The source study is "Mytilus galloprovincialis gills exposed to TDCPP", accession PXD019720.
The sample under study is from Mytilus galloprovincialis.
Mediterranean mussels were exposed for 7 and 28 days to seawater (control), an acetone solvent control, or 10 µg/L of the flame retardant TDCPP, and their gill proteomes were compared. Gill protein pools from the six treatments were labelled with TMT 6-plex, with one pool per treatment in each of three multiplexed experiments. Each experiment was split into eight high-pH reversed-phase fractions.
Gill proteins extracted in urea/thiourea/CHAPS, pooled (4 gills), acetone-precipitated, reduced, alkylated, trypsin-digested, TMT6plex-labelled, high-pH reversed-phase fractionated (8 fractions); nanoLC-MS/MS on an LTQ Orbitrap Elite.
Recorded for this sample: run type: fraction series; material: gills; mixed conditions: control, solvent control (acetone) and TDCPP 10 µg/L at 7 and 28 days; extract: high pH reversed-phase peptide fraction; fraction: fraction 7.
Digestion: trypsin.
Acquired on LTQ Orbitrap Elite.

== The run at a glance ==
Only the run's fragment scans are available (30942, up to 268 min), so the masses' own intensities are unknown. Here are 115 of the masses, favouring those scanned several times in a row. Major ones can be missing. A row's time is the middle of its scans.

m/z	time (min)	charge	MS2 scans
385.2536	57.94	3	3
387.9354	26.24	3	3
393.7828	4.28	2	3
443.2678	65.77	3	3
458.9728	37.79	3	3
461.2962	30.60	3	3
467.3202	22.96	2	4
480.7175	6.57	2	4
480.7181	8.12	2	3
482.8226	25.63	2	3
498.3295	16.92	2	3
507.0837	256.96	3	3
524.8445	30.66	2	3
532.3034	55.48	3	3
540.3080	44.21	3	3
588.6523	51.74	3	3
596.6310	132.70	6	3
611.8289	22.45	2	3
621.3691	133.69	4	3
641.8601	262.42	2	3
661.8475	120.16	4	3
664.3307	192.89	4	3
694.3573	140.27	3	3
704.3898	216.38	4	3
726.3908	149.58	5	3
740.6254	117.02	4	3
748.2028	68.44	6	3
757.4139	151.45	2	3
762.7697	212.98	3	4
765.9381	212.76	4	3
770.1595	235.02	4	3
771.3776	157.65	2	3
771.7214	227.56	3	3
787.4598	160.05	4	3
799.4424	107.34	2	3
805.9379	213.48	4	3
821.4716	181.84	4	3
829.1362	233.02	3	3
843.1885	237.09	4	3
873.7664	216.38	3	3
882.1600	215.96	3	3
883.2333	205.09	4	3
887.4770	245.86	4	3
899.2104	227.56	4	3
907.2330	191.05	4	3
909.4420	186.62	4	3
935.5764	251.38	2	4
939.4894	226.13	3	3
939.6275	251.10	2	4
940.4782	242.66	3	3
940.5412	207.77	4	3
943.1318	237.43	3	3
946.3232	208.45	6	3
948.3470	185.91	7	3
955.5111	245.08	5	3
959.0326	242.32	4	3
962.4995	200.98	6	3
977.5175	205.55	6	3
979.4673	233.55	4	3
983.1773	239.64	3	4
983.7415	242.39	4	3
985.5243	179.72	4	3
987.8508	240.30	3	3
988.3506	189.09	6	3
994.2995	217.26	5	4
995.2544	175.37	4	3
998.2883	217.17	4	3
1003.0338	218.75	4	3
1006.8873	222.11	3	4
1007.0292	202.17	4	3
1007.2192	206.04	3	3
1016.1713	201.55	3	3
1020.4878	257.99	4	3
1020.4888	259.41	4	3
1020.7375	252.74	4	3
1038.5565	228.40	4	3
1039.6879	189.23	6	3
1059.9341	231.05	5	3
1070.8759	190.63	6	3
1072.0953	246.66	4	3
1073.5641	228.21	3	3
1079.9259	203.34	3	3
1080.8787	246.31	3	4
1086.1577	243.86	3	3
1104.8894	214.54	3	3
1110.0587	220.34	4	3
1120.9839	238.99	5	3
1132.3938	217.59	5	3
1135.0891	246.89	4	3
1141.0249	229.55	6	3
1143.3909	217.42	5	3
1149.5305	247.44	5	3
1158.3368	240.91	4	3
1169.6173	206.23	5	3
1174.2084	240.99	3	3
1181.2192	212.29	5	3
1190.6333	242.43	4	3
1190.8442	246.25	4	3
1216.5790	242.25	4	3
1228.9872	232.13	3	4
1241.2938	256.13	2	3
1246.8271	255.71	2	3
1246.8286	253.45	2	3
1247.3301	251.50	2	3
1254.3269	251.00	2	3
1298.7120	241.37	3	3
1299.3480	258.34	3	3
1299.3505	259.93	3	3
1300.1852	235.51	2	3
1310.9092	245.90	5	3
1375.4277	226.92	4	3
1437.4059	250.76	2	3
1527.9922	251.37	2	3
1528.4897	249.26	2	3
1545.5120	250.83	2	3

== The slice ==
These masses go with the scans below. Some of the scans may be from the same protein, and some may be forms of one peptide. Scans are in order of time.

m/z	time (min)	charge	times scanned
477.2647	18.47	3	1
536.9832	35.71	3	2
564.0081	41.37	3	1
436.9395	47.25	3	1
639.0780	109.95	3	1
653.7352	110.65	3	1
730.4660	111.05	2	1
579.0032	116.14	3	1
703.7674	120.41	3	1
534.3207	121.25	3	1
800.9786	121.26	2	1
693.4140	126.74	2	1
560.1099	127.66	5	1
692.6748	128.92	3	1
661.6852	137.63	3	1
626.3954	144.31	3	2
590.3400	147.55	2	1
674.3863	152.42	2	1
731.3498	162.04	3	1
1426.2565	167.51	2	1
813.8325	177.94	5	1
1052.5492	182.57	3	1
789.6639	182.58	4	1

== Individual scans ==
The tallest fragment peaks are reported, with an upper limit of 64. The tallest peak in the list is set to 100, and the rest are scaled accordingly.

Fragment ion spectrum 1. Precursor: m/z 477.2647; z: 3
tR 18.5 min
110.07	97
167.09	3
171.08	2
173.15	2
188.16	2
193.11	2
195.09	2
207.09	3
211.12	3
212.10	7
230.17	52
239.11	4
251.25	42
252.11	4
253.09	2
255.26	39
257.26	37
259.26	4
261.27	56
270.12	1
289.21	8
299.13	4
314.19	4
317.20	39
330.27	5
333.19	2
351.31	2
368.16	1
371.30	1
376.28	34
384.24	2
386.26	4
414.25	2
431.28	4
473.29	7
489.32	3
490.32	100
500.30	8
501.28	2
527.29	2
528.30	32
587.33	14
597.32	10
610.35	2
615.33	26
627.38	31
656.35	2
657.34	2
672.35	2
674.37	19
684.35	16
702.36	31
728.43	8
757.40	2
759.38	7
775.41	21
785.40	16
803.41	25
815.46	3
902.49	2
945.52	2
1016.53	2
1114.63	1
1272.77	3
Best candidate: (tmt)-SPNSSTHNK(tmt), probability 0.99
Source protein: Cytokine-like nuclear factor N-PAC (MGAL_10B076947, A0A8B6GPA0)
Annotation: {"490.32": "y2", "110.07": "imm H", "230.17": "whole tag", "317.20": "b1", "376.28": "y1", "528.30": "b3", "627.38": "y3", "702.36": "b5", "615.33": "b4", "803.41": "b6", "775.41": "a6", "674.37": "a5", "785.40": "b6-H2O", "684.35": "b5-H2O", "587.33": "a4", "597.32": "b4-H2O", "500.30": "a3", "728.43": "y4", "289.21": "a1", "473.29": "y2-NH3", "212.10": "internal PN", "386.26": "a2", "239.11": "internal TH", "314.19": "y3^2+", "299.13": "internal PNS", "252.11": "internal HN", "211.12": "internal TH-CO", "815.46": "y5", "902.49": "y6", "610.35": "y3-NH3", "414.25": "b2", "1016.53": "y7"}

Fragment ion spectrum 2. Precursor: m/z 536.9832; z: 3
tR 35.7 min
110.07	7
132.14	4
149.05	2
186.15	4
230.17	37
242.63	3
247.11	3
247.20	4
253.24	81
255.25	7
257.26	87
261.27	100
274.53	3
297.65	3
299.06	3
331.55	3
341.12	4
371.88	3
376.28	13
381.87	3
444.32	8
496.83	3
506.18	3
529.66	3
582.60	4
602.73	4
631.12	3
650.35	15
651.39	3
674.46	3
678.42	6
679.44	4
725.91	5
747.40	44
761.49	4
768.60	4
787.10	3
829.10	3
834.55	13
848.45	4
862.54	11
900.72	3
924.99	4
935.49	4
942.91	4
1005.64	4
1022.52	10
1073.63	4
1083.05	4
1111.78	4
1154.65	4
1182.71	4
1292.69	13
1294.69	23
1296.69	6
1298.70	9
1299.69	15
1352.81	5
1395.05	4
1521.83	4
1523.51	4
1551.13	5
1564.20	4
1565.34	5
Best candidate: (tmt)-K(tmt)SSTPNC(cam)K(tmt), probability 0.99
Source protein: Small subunit ribosomal protein S24 (MGAL_10B052078, A0A8B6DB72)
Annotation: {"747.40": "y4", "230.17": "whole tag", "650.35": "y3", "834.55": "a4", "376.28": "y1", "862.54": "b4", "1022.52": "y7", "1073.63": "b6", "935.49": "y6", "848.45": "y5", "761.49": "b3", "674.46": "b2"}

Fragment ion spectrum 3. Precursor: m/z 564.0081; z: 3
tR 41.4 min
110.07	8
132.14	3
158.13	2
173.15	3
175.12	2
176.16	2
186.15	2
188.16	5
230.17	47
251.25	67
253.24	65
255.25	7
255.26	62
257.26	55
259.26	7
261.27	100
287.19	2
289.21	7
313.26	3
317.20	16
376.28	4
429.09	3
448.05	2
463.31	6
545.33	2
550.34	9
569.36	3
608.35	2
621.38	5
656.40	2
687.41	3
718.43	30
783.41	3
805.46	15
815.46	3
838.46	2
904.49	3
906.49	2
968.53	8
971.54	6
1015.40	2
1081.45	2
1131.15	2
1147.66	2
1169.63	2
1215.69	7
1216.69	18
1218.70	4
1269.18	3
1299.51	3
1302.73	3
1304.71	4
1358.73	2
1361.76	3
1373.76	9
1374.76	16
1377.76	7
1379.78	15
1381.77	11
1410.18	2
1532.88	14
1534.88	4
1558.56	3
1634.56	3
Best candidate: (tmt)-SPNK(tmt)SPASSK(tmt), probability 0.90
Source protein: Non-homologous end-joining factor 1 (MGAL_10B068225, A0A8B6CY54)
Annotation: {"230.17": "whole tag", "718.43": "y5", "317.20": "b1", "805.46": "y6", "550.34": "y3", "289.21": "a1", "463.31": "y2", "621.38": "y4", "376.28": "y1", "687.41": "y9^2+"}

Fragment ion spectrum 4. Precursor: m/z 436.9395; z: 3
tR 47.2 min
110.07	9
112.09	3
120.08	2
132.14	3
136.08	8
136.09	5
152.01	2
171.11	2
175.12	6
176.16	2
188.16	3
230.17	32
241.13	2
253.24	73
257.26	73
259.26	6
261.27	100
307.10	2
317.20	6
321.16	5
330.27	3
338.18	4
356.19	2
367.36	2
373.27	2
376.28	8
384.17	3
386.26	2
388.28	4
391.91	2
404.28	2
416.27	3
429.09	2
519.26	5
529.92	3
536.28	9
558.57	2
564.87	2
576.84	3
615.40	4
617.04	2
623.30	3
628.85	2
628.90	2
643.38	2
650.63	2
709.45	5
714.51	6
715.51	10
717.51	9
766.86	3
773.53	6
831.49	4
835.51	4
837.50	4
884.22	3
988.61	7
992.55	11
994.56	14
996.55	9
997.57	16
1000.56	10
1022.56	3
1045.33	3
Best candidate: (tmt)-SVK(tmt)PTRY, probability 0.30
Source protein: ESCRT-I complex subunit MVB12 (MGAL_10B057970, A0A8B6E1K8), if the peptide is right
Annotation: {"230.17": "whole tag", "536.28": "y4", "136.08": "imm Y", "773.53": "b3", "317.20": "b1", "519.26": "y4-NH3", "321.16": "y2-NH3", "388.28": "a2", "338.18": "y2", "112.09": "imm R-NH3", "416.27": "b2"}

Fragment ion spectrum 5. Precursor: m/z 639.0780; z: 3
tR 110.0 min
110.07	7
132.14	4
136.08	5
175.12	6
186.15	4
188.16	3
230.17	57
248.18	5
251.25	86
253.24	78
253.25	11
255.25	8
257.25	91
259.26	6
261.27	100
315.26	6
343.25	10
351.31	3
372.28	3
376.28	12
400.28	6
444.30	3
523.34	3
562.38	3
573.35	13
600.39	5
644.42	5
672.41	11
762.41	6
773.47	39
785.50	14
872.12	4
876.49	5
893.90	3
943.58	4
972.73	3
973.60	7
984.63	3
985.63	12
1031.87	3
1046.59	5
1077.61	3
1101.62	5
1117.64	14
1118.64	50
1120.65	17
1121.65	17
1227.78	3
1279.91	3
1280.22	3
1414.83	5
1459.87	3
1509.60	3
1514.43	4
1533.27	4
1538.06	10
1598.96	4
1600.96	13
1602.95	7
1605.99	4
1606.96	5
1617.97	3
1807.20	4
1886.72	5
Best candidate: (tmt)-LTEVIK(tmt)PNSVK(tmt), probability 0.90
Source protein: DnaJ homolog subfamily B member 5 (MGAL_10B077170, A0A8B6FT00)
Annotation: {"230.17": "whole tag", "773.47": "y5", "785.50": "b5", "573.35": "b3", "376.28": "y1", "672.41": "b4", "343.25": "b1", "315.26": "a1", "644.42": "a4", "444.30": "b2", "562.38": "y3"}

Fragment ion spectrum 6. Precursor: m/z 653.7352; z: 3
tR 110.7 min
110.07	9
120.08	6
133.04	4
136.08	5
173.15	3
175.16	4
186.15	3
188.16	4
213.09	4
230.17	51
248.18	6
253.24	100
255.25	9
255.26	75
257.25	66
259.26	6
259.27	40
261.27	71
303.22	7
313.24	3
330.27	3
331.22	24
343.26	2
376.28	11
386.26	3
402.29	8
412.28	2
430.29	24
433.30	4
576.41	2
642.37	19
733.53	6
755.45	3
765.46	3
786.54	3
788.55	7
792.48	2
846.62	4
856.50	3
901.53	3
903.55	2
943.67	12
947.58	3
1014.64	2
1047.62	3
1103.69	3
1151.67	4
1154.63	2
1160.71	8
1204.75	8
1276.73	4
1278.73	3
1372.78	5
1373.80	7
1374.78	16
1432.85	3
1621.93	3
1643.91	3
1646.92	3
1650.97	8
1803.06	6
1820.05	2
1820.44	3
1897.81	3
Best candidate: (tmt)-TVPN(deam)LTC(cam)PIK(tmt)K(tmt), probability 0.98
Source protein: MD-2-related lipid-recognition domain-containing protein (MGAL_10B057999, A0A8B6HSA5)
Annotation: {"230.17": "whole tag", "331.22": "b1", "430.29": "b2", "642.37": "b4", "943.67": "y4", "376.28": "y1", "1204.75": "y6", "402.29": "a2", "303.22": "a1", "733.53": "y2", "133.04": "imm C(cam)", "846.62": "y3", "1103.69": "y5", "1432.85": "y8", "765.46": "y9^2+", "856.50": "b6", "755.45": "b5", "412.28": "b2-H2O"}

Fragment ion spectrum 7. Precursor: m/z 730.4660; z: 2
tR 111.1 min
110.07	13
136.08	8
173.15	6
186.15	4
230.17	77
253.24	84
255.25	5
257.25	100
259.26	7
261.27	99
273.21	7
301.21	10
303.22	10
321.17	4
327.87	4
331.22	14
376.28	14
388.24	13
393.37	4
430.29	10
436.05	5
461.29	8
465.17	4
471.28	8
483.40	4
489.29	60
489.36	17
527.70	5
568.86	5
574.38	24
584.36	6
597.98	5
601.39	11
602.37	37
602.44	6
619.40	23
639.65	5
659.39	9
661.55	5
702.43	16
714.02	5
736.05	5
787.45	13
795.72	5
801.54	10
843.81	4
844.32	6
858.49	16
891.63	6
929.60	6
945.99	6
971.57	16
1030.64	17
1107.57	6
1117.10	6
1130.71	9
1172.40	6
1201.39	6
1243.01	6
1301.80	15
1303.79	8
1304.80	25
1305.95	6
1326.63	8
Best candidate: (tmt)-TVTQAGALLK(tmt), probability 0.99
Source protein: GTP:AMP phosphotransferase, mitochondrial (MGAL_10B066388, A0A8B6EUN2)
Annotation: {"230.17": "whole tag", "489.36": "y2", "1030.64": "y8", "858.49": "b7", "971.57": "b8", "331.22": "b1", "376.28": "y1", "787.45": "b6", "801.54": "y6", "303.22": "a1", "430.29": "b2", "659.39": "b4", "602.44": "y3", "929.60": "y7"}

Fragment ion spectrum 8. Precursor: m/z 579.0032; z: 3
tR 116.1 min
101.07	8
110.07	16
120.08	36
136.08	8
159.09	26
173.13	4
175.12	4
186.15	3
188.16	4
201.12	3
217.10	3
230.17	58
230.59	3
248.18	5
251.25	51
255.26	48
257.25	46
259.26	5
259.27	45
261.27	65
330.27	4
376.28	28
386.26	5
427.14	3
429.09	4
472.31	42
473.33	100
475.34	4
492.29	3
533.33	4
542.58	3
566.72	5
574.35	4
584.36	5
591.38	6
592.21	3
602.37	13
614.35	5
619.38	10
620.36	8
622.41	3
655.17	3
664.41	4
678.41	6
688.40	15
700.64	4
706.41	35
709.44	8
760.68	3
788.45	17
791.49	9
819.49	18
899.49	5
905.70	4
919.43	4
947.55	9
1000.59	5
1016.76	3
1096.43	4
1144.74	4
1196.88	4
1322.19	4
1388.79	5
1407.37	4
Best candidate: NK(tmt)FSIQWEPK(tmt), probability 0.99
Source protein: MD-2-related lipid-recognition domain-containing protein (MGAL_10B057999, A0A8B6HSA5)
Annotation: {"473.33": "y2", "230.17": "whole tag", "472.31": "b2", "120.08": "imm F", "706.41": "b4", "376.28": "y1", "159.09": "imm W", "819.49": "b5", "788.45": "y4", "688.40": "b4-H2O", "602.37": "y3", "619.38": "b3", "947.55": "b6", "791.49": "a5", "101.07": "imm Q", "591.38": "a3", "678.41": "a4", "584.36": "y3-H2O", "899.49": "y5-NH3", "173.13": "internal SI-CO", "201.12": "internal SI"}

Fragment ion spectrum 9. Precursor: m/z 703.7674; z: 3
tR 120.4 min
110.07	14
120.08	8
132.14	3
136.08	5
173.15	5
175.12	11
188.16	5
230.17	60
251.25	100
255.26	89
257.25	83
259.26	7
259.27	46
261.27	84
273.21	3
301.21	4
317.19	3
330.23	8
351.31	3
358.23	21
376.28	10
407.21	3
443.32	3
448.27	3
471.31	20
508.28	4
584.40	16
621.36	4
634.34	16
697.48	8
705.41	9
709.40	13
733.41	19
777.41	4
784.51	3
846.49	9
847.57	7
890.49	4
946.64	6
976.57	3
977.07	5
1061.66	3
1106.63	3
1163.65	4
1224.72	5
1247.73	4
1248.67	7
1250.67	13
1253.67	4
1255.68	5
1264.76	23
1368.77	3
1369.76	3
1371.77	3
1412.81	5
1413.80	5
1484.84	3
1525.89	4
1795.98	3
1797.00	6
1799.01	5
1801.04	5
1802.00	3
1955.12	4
Best candidate: (tmt)-QLIISTYDVNK(tmt)K(tmt), probability 0.90
Source protein: Prostaglandin reductase 1 (MGAL_10B012556, A0A8B6D491)
Annotation: {"230.17": "whole tag", "358.23": "b1", "471.31": "b2", "584.40": "b3", "376.28": "y1", "330.23": "a1", "697.48": "b4", "847.57": "y3", "946.64": "y4", "1413.80": "y8 13C", "1412.81": "y8", "1224.72": "y6", "136.08": "imm Y", "1525.89": "y9", "1163.65": "b8", "784.51": "b5", "1061.66": "y5", "443.32": "a2"}

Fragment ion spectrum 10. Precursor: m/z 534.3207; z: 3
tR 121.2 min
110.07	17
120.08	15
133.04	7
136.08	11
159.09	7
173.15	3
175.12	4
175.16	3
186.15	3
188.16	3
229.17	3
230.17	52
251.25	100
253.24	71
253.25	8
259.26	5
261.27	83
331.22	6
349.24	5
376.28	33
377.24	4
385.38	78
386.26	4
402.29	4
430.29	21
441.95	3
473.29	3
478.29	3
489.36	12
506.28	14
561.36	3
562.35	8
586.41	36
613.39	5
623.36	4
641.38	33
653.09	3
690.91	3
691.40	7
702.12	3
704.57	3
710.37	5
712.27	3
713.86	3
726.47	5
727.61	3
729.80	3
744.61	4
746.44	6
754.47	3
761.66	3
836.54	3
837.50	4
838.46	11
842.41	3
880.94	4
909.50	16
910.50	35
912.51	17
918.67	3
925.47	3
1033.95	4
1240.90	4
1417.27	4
Against scan 6, this peptide measures about 358.24 Da lighter. The peaks in common include that scan's b1, b2 and y1.
Best candidate: (tmt)-TVPNLTC(cam)PIK(tmt), probability 0.99
Source protein: MD-2-related lipid-recognition domain-containing protein (MGAL_10B057999, A0A8B6HSA5)
Annotation: {"230.17": "whole tag", "586.41": "y3", "376.28": "y1", "641.38": "b4", "430.29": "b2", "489.36": "y2", "133.04": "imm C(cam)", "331.22": "b1", "746.44": "y4", "726.47": "a5", "613.39": "a4", "402.29": "a2", "837.50": "b6-H2O", "754.47": "b5"}

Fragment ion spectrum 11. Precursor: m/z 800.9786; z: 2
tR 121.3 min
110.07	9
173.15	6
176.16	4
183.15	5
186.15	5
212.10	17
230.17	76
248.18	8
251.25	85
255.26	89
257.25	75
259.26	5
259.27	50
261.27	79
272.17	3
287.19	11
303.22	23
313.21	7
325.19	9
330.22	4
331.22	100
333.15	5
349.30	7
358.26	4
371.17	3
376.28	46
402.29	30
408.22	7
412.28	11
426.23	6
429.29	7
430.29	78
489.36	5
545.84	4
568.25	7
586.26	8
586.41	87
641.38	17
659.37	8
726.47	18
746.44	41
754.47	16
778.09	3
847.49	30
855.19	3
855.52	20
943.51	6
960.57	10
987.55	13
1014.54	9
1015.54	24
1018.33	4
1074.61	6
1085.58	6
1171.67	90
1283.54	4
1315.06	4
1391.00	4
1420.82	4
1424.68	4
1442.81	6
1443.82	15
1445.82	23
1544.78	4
Same neutral mass as scan 10, at another charge and at about the same time. The peaks in common include scan 10's b1, b2, b4, b5, y1, y2, y3 and y4.
Best candidate: (tmt)-TVPNLTC(cam)PIK(tmt), probability 0.99
Source protein: MD-2-related lipid-recognition domain-containing protein (MGAL_10B057999, A0A8B6HSA5)
Annotation: {"331.22": "b1", "1171.67": "y8", "586.41": "y3", "430.29": "b2", "230.17": "whole tag", "376.28": "y1", "746.44": "y4", "847.49": "y5", "402.29": "a2", "1015.54": "b7", "303.22": "a1", "855.52": "b6", "726.47": "a5", "212.10": "internal PN", "641.38": "b4", "754.47": "b5", "987.55": "a7", "412.28": "b2-H2O", "960.57": "y6", "325.19": "internal PNL", "586.26": "internal PNLTC(cam)", "1074.61": "y7", "426.23": "internal PNLT", "489.36": "y2", "358.26": "y1-H2O", "371.17": "internal C(cam)PI"}

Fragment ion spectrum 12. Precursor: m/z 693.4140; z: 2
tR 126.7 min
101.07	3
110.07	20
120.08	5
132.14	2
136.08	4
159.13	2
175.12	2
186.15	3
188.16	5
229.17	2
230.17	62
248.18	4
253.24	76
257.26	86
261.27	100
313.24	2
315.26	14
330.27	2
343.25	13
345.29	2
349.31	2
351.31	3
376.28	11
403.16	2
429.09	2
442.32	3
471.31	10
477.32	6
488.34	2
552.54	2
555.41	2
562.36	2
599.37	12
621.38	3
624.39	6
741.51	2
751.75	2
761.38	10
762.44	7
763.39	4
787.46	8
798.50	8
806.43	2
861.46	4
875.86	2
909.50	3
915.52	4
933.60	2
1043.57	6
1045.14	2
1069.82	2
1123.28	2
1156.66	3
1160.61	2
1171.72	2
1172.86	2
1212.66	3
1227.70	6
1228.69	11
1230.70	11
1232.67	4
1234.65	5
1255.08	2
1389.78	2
Best candidate: (tmt)-IQQYFTK(tmt), probability 0.99
Source protein: Small subunit ribosomal protein S24 (MGAL_10B052078, A0A8B6DB72)
Annotation: {"230.17": "whole tag", "315.26": "a1", "343.25": "b1", "599.37": "b3", "376.28": "y1", "471.31": "b2", "787.46": "y4", "762.44": "b4", "477.32": "y2", "1043.57": "y6", "624.39": "y3", "120.08": "imm F", "136.08": "imm Y", "915.52": "y5", "909.50": "b5", "101.07": "imm Q"}

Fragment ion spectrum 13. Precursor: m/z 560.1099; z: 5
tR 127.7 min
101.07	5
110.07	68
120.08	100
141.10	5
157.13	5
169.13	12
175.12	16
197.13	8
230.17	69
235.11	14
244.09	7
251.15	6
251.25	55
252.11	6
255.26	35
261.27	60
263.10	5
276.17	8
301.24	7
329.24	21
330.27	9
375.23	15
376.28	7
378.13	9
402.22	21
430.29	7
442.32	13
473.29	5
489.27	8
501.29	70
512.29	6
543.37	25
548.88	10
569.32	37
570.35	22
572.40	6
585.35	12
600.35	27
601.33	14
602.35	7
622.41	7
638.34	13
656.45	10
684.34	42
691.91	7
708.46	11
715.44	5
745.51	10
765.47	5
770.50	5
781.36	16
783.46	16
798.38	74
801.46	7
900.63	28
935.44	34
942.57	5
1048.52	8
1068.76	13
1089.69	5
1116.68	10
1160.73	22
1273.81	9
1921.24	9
Best candidate: (tmt)-VLTK(tmt)PVFQDFDLHNN(deam)GHVTR, probability 0.99
Source protein: EF-hand domain-containing protein (MGAL_10B048345, A0A8B6EG16)
Annotation: {"120.08": "imm F", "798.38": "y7", "230.17": "whole tag", "110.07": "imm H", "684.34": "y6", "569.32": "y5", "935.44": "y8", "900.63": "b4", "543.37": "b3", "329.24": "b1", "175.12": "y1", "781.36": "y7-NH3", "375.23": "y3", "235.11": "internal DF-CO", "442.32": "b2", "169.13": "internal PV-CO", "548.88": "b6^2+", "378.13": "internal DFD", "1048.52": "y9", "197.13": "internal PV", "276.17": "y2", "244.09": "internal QD", "622.41": "b7^2+", "301.24": "a1", "252.11": "internal HN", "251.15": "internal LH", "512.29": "y4", "572.40": "internal LTK(tmt)", "263.10": "internal DF", "101.07": "imm Q"}

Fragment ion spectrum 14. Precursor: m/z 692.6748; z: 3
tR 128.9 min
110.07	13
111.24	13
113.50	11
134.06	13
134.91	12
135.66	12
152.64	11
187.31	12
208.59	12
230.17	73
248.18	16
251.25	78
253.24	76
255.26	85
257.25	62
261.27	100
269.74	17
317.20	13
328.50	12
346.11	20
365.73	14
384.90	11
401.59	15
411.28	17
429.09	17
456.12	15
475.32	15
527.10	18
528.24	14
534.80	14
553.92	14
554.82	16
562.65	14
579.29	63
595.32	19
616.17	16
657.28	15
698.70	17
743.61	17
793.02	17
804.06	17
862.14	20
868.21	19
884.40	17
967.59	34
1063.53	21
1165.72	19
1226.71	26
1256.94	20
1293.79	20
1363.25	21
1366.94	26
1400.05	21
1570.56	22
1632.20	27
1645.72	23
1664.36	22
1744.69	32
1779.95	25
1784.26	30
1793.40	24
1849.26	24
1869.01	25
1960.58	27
Best candidate: unknown

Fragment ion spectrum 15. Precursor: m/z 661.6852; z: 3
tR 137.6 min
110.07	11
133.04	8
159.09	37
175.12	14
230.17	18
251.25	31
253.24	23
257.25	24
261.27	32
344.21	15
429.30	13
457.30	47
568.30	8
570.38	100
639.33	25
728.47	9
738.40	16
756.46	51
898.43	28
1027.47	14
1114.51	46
Best candidate: (tmt)-NIIWISEC(cam)VAQQHR, probability 0.99
Source protein: V-type proton ATPase subunit (MGAL_10B042945, A0A8B6G7D2)
Annotation: {"570.38": "b3", "756.46": "b4", "457.30": "b2", "1114.51": "y9", "159.09": "imm W", "898.43": "y7", "639.33": "y5", "230.17": "whole tag", "738.40": "y6", "344.21": "b1", "1027.47": "y8", "175.12": "y1", "429.30": "a2", "110.07": "imm H", "728.47": "a4", "568.30": "y4", "133.04": "imm C(cam)"}

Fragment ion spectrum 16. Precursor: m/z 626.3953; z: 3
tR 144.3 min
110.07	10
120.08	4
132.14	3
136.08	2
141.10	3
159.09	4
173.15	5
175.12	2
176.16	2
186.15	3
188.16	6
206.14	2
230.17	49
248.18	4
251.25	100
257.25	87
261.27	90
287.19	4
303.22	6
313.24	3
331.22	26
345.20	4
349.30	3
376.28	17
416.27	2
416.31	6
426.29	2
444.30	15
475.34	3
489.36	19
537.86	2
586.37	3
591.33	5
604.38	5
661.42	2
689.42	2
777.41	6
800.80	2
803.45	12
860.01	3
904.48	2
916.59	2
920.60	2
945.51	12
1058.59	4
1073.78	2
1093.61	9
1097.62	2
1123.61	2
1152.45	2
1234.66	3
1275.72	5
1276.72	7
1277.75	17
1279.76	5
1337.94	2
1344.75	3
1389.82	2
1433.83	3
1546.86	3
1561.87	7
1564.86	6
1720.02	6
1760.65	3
Best candidate: (tmt)-TIPFDK(tmt)LDIK(tmt), probability 0.99
Source protein: Methyltransferase FkbM domain-containing protein (MGAL_10B003049, A0A8B6GH22)
Annotation: {"230.17": "whole tag", "331.22": "b1", "489.36": "y2", "376.28": "y1", "444.30": "b2", "803.45": "b5", "416.31": "a2", "303.22": "a1", "604.38": "y3", "120.08": "imm F", "586.37": "y3-H2O", "426.29": "b2-H2O", "537.86": "y5^2+"}

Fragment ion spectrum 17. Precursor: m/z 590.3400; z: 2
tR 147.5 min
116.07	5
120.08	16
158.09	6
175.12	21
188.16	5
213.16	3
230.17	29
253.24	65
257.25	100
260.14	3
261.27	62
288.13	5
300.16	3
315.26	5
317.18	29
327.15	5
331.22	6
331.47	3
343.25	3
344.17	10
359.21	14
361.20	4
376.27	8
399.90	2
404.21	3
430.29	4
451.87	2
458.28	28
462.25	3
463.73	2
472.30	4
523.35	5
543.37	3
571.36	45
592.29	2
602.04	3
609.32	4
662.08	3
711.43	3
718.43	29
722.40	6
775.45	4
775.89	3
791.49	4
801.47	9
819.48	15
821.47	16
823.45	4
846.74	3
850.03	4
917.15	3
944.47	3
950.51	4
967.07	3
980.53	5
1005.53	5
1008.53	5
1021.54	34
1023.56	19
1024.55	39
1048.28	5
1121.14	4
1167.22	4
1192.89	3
Best candidate: (tmt)-EVLFTWR, probability 0.99
Source protein: Death domain-containing protein (MGAL_10B076940, A0A8B6BLF6)
Annotation: {"571.36": "b3", "718.43": "b4", "230.17": "whole tag", "458.28": "b2", "175.12": "y1", "821.47": "y6", "120.08": "imm F", "819.48": "b5", "359.21": "b1", "344.17": "y2-NH3", "801.47": "b5-H2O", "158.09": "y1-NH3", "722.40": "y5", "331.22": "a1", "609.32": "y4", "361.20": "y2", "791.49": "a5", "430.29": "a2", "543.37": "a3", "462.25": "y3", "592.29": "y4-NH3"}

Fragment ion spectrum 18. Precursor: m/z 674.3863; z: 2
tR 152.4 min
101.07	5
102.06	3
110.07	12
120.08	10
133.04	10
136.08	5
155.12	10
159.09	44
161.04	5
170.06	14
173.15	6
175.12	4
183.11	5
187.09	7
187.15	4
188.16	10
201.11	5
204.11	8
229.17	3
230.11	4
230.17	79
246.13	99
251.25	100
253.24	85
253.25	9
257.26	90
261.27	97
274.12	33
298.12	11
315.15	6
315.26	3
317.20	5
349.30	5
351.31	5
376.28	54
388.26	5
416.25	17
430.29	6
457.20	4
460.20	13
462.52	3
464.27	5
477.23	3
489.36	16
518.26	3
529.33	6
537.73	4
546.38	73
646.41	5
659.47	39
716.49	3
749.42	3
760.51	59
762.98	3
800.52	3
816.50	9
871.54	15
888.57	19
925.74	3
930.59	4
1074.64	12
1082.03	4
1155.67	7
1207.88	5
Best candidate: C(cam)LWQTLGLK(tmt), probability 0.99
Source protein: EF-hand domain-containing protein (MGAL_10B048345, A0A8B6EG16)
Annotation: {"246.13": "a2", "230.17": "whole tag", "546.38": "y3", "760.51": "y5", "376.28": "y1", "159.09": "imm W", "659.47": "y4", "274.12": "b2", "888.57": "y6", "489.36": "y2", "871.54": "y6-NH3", "460.20": "b3", "1074.64": "y7", "133.04": "a1", "315.15": "internal WQ", "101.07": "imm Q", "230.11": "internal QT"}

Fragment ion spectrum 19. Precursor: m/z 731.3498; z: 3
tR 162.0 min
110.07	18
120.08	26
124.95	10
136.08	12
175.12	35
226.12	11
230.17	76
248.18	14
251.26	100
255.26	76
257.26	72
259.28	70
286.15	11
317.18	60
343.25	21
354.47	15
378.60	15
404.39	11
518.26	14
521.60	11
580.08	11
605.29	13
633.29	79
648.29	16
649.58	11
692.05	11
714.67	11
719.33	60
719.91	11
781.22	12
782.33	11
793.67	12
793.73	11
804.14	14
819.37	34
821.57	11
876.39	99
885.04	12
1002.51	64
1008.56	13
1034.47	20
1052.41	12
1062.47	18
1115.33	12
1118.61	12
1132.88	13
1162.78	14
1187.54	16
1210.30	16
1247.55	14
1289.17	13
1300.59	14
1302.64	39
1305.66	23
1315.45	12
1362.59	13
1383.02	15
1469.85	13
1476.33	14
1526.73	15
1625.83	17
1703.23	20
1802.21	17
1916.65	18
Best candidate: (tmt)-GAC(cam)DWGWQGLIAQGC(cam)QR, probability 0.99
Source protein: WDR11 first beta-propeller domain-containing protein (MGAL_10B058939, A0A8B6GR52)
Annotation: {"876.39": "b6", "633.29": "b4", "230.17": "whole tag", "1002.51": "y9", "719.33": "y6", "175.12": "y1", "819.37": "b5", "1034.47": "a7", "1062.47": "b7", "648.29": "y5", "1526.73": "b12-H2O", "518.26": "b3", "1247.55": "b9", "605.29": "a4", "286.15": "y2-NH3"}

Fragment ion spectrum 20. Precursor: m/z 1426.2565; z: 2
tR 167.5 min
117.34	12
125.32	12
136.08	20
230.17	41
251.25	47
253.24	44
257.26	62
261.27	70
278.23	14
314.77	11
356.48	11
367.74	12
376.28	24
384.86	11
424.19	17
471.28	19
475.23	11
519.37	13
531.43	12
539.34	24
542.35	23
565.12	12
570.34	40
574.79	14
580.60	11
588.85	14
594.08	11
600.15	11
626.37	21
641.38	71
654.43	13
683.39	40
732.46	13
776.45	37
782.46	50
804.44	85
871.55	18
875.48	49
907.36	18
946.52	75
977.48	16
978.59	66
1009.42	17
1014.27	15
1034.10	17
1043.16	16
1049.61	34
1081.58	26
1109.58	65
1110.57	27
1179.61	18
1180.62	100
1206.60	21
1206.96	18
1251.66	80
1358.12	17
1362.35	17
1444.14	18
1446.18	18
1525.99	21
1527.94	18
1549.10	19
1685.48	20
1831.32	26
Best candidate: (tmt)-GPSVAYAAYAAPYYQAPVVGSYK(tmt), probability 0.99
Source protein: Uncharacterized protein (MGAL_10B003274, A0A8B6EZW5)
Annotation: {"1180.62": "b10", "804.44": "b6", "1251.66": "b11", "946.52": "b8", "641.38": "b5", "978.59": "y7", "1109.58": "b9", "782.46": "y5", "875.48": "b7", "230.17": "whole tag", "570.34": "b4", "683.39": "y4", "776.45": "a6", "1049.61": "y8", "1081.58": "a9", "539.34": "y2", "376.28": "y1", "542.35": "a4", "626.37": "y3", "136.08": "imm Y", "471.28": "b3", "424.19": "internal PYY"}

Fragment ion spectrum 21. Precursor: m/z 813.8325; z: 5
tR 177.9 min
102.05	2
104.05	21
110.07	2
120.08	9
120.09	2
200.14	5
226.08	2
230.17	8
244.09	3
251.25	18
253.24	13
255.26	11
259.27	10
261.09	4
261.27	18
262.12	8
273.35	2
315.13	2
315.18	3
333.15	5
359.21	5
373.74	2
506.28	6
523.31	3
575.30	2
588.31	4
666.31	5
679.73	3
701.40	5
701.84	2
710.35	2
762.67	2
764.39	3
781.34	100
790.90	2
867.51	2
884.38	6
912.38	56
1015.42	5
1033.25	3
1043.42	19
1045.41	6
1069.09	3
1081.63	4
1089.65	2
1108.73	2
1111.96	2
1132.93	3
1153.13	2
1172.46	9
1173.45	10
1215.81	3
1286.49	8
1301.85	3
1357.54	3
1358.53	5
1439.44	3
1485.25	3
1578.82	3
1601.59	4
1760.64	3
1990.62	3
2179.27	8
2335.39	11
Best candidate: (tmt)-EFC(cam)DMMENAFNIPNLDK(tmt)K(tmt)PLQEVVRPSR, probability 0.90
Source protein: EF-hand domain-containing protein (MGAL_10B048345, A0A8B6EG16)
Annotation: {"781.34": "b4", "912.38": "b5", "104.05": "imm M", "1043.42": "b6", "120.08": "imm F", "1172.46": "b7", "230.17": "whole tag", "1286.49": "b8", "262.12": "internal FN", "884.38": "a5", "506.28": "b2", "359.21": "b1", "333.15": "internal NAF", "1358.53": "b9 13C", "666.31": "b3", "1015.42": "a6", "261.09": "internal ME", "1357.54": "b9", "244.09": "internal EN", "226.08": "internal EN-H2O", "102.05": "imm E", "315.13": "internal ENA"}

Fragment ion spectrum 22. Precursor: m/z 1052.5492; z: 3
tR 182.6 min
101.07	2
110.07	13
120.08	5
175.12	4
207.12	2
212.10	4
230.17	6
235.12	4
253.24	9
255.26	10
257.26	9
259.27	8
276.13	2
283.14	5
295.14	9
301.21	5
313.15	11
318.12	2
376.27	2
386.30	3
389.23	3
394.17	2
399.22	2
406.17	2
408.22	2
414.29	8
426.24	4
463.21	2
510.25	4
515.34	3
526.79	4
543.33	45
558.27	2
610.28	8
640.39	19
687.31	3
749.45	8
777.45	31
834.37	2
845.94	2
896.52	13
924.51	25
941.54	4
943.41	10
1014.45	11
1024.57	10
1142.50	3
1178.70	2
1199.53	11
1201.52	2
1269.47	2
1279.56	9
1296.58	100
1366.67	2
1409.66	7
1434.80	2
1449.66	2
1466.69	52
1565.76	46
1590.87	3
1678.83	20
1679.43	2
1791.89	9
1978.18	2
Best candidate: (tmt)-AIEPHFQPNTLIVGLPGQAGFEFQC(cam)R, probability 0.99
Source protein: Opine dehydrogenase domain-containing protein (MGAL_10B022200, A0A8B6EE00)
Annotation: {"1296.58": "y11", "1466.69": "y13", "1565.76": "y14", "543.33": "b3", "777.45": "b5", "924.51": "b6", "1678.83": "y15", "640.39": "b4", "110.07": "imm H", "896.52": "a6", "1014.45": "y8", "1199.53": "y10", "313.15": "internal PNT", "943.41": "y7", "1279.56": "y11-NH3", "295.14": "internal PNT-H2O", "749.45": "a5", "610.28": "y4", "414.29": "b2", "1409.66": "y12", "230.17": "whole tag", "301.21": "b1", "120.08": "imm F", "283.14": "internal PGQ", "526.79": "b7^2+", "212.10": "internal PN", "175.12": "y1", "510.25": "internal PHFQ", "235.12": "internal PH", "426.24": "internal PNTL", "515.34": "a3", "389.23": "b5^2+", "1142.50": "y9", "386.30": "a2", "276.13": "internal FQ", "318.12": "y2-NH3", "1449.66": "y13-NH3", "558.27": "internal PGQAGF", "101.07": "imm Q", "207.12": "internal PH-CO", "463.21": "y3"}

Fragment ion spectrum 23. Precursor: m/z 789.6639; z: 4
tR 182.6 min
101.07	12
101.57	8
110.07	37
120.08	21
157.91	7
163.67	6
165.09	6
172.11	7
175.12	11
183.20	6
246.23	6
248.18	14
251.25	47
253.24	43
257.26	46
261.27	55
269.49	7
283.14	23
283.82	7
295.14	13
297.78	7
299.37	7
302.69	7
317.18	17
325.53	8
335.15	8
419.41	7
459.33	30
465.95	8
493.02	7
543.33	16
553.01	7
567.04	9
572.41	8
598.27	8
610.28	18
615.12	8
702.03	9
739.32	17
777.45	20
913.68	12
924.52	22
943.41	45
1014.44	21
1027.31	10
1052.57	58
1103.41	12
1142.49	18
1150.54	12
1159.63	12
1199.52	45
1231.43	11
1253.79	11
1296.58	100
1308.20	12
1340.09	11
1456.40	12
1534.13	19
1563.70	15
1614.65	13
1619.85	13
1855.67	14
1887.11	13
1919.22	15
Same neutral mass as scan 22, at another charge and at about the same time. The peaks in common include scan 22's b5, b6, y1, y4, y7, y8, y10 and y11.
Best candidate: (tmt)-AIEPHFQPNTLIVGLPGQAGFEFQC(cam)R, probability 0.99
Source protein: Opine dehydrogenase domain-containing protein (MGAL_10B022200, A0A8B6EE00)
Annotation: {"1296.58": "y11", "1052.57": "b7", "943.41": "y7", "1199.52": "y10", "110.07": "imm H", "283.14": "internal PGQ", "924.52": "b6", "1014.44": "y8", "120.08": "imm F", "777.45": "b5", "610.28": "y4", "739.32": "y5", "543.33": "b3", "101.07": "imm Q", "175.12": "y1", "335.15": "y2"}

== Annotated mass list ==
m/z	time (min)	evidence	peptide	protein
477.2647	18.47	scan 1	(tmt)-SPNSSTHNK(tmt)	Cytokine-like nuclear factor N-PAC (A0A8B6GPA0)
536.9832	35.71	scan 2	(tmt)-K(tmt)SSTPNC(cam)K(tmt)	Small subunit ribosomal protein S24 (A0A8B6DB72)
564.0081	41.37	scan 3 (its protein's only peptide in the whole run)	(tmt)-SPNK(tmt)SPASSK(tmt)	Non-homologous end-joining factor 1 (A0A8B6CY54) (rests on one peptide)
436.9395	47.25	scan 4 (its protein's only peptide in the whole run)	(tmt)-SVK(tmt)PTRY (only a guess)	ESCRT-I complex subunit MVB12 (A0A8B6E1K8), if the peptide is right (rests on one peptide)
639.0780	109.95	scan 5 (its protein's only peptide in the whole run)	(tmt)-LTEVIK(tmt)PNSVK(tmt)	DnaJ homolog subfamily B member 5 (A0A8B6FT00) (rests on one peptide)
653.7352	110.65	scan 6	(tmt)-TVPN(deam)LTC(cam)PIK(tmt)K(tmt)	MD-2-related lipid-recognition domain-containing protein (A0A8B6HSA5)
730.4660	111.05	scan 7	(tmt)-TVTQAGALLK(tmt)	GTP:AMP phosphotransferase, mitochondrial (A0A8B6EUN2)
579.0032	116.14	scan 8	NK(tmt)FSIQWEPK(tmt)	MD-2-related lipid-recognition domain-containing protein (A0A8B6HSA5)
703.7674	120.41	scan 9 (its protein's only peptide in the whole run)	(tmt)-QLIISTYDVNK(tmt)K(tmt)	Prostaglandin reductase 1 (A0A8B6D491) (rests on one peptide)
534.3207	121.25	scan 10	(tmt)-TVPNLTC(cam)PIK(tmt)	MD-2-related lipid-recognition domain-containing protein (A0A8B6HSA5)
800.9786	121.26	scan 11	(tmt)-TVPNLTC(cam)PIK(tmt)	MD-2-related lipid-recognition domain-containing protein (A0A8B6HSA5)
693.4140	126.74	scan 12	(tmt)-IQQYFTK(tmt)	Small subunit ribosomal protein S24 (A0A8B6DB72)
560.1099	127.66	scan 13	(tmt)-VLTK(tmt)PVFQDFDLHNN(deam)GHVTR	EF-hand domain-containing protein (A0A8B6EG16)
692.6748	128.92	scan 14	unknown	-
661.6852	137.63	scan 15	(tmt)-NIIWISEC(cam)VAQQHR	V-type proton ATPase subunit (A0A8B6G7D2)
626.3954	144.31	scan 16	(tmt)-TIPFDK(tmt)LDIK(tmt)	Methyltransferase FkbM domain-containing protein (A0A8B6GH22)
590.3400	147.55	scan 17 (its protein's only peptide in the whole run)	(tmt)-EVLFTWR	Death domain-containing protein (A0A8B6BLF6) (rests on one peptide)
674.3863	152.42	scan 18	C(cam)LWQTLGLK(tmt)	EF-hand domain-containing protein (A0A8B6EG16)
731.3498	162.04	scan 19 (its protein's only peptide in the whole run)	(tmt)-GAC(cam)DWGWQGLIAQGC(cam)QR	WDR11 first beta-propeller domain-containing protein (A0A8B6GR52) (rests on one peptide)
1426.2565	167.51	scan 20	(tmt)-GPSVAYAAYAAPYYQAPVVGSYK(tmt)	Uncharacterized protein (A0A8B6EZW5)
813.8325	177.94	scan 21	(tmt)-EFC(cam)DMMENAFNIPNLDK(tmt)K(tmt)PLQEVVRPSR	EF-hand domain-containing protein (A0A8B6EG16)
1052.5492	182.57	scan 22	(tmt)-AIEPHFQPNTLIVGLPGQAGFEFQC(cam)R	Opine dehydrogenase domain-containing protein (A0A8B6EE00)
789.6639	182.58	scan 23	(tmt)-AIEPHFQPNTLIVGLPGQAGFEFQC(cam)R	Opine dehydrogenase domain-containing protein (A0A8B6EE00)

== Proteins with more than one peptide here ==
- Scans 2 and 12: 2 peptides of Small subunit ribosomal protein S24 (MGAL_10B052078, A0A8B6DB72). These scans cover residues 207-213 and 613-620 of its 620 residues.
- Scans 6, 8, 10 and 11: 3 peptides of MD-2-related lipid-recognition domain-containing protein (MGAL_10B057999, A0A8B6HSA5). These scans cover residues 257-266 and 320-330 of its 376 residues.
- Scans 13, 18 and 21: 3 peptides of EF-hand domain-containing protein (MGAL_10B048345, A0A8B6EG16). These scans cover residues 48-56, 314-341 and 621-640 of its 927 residues.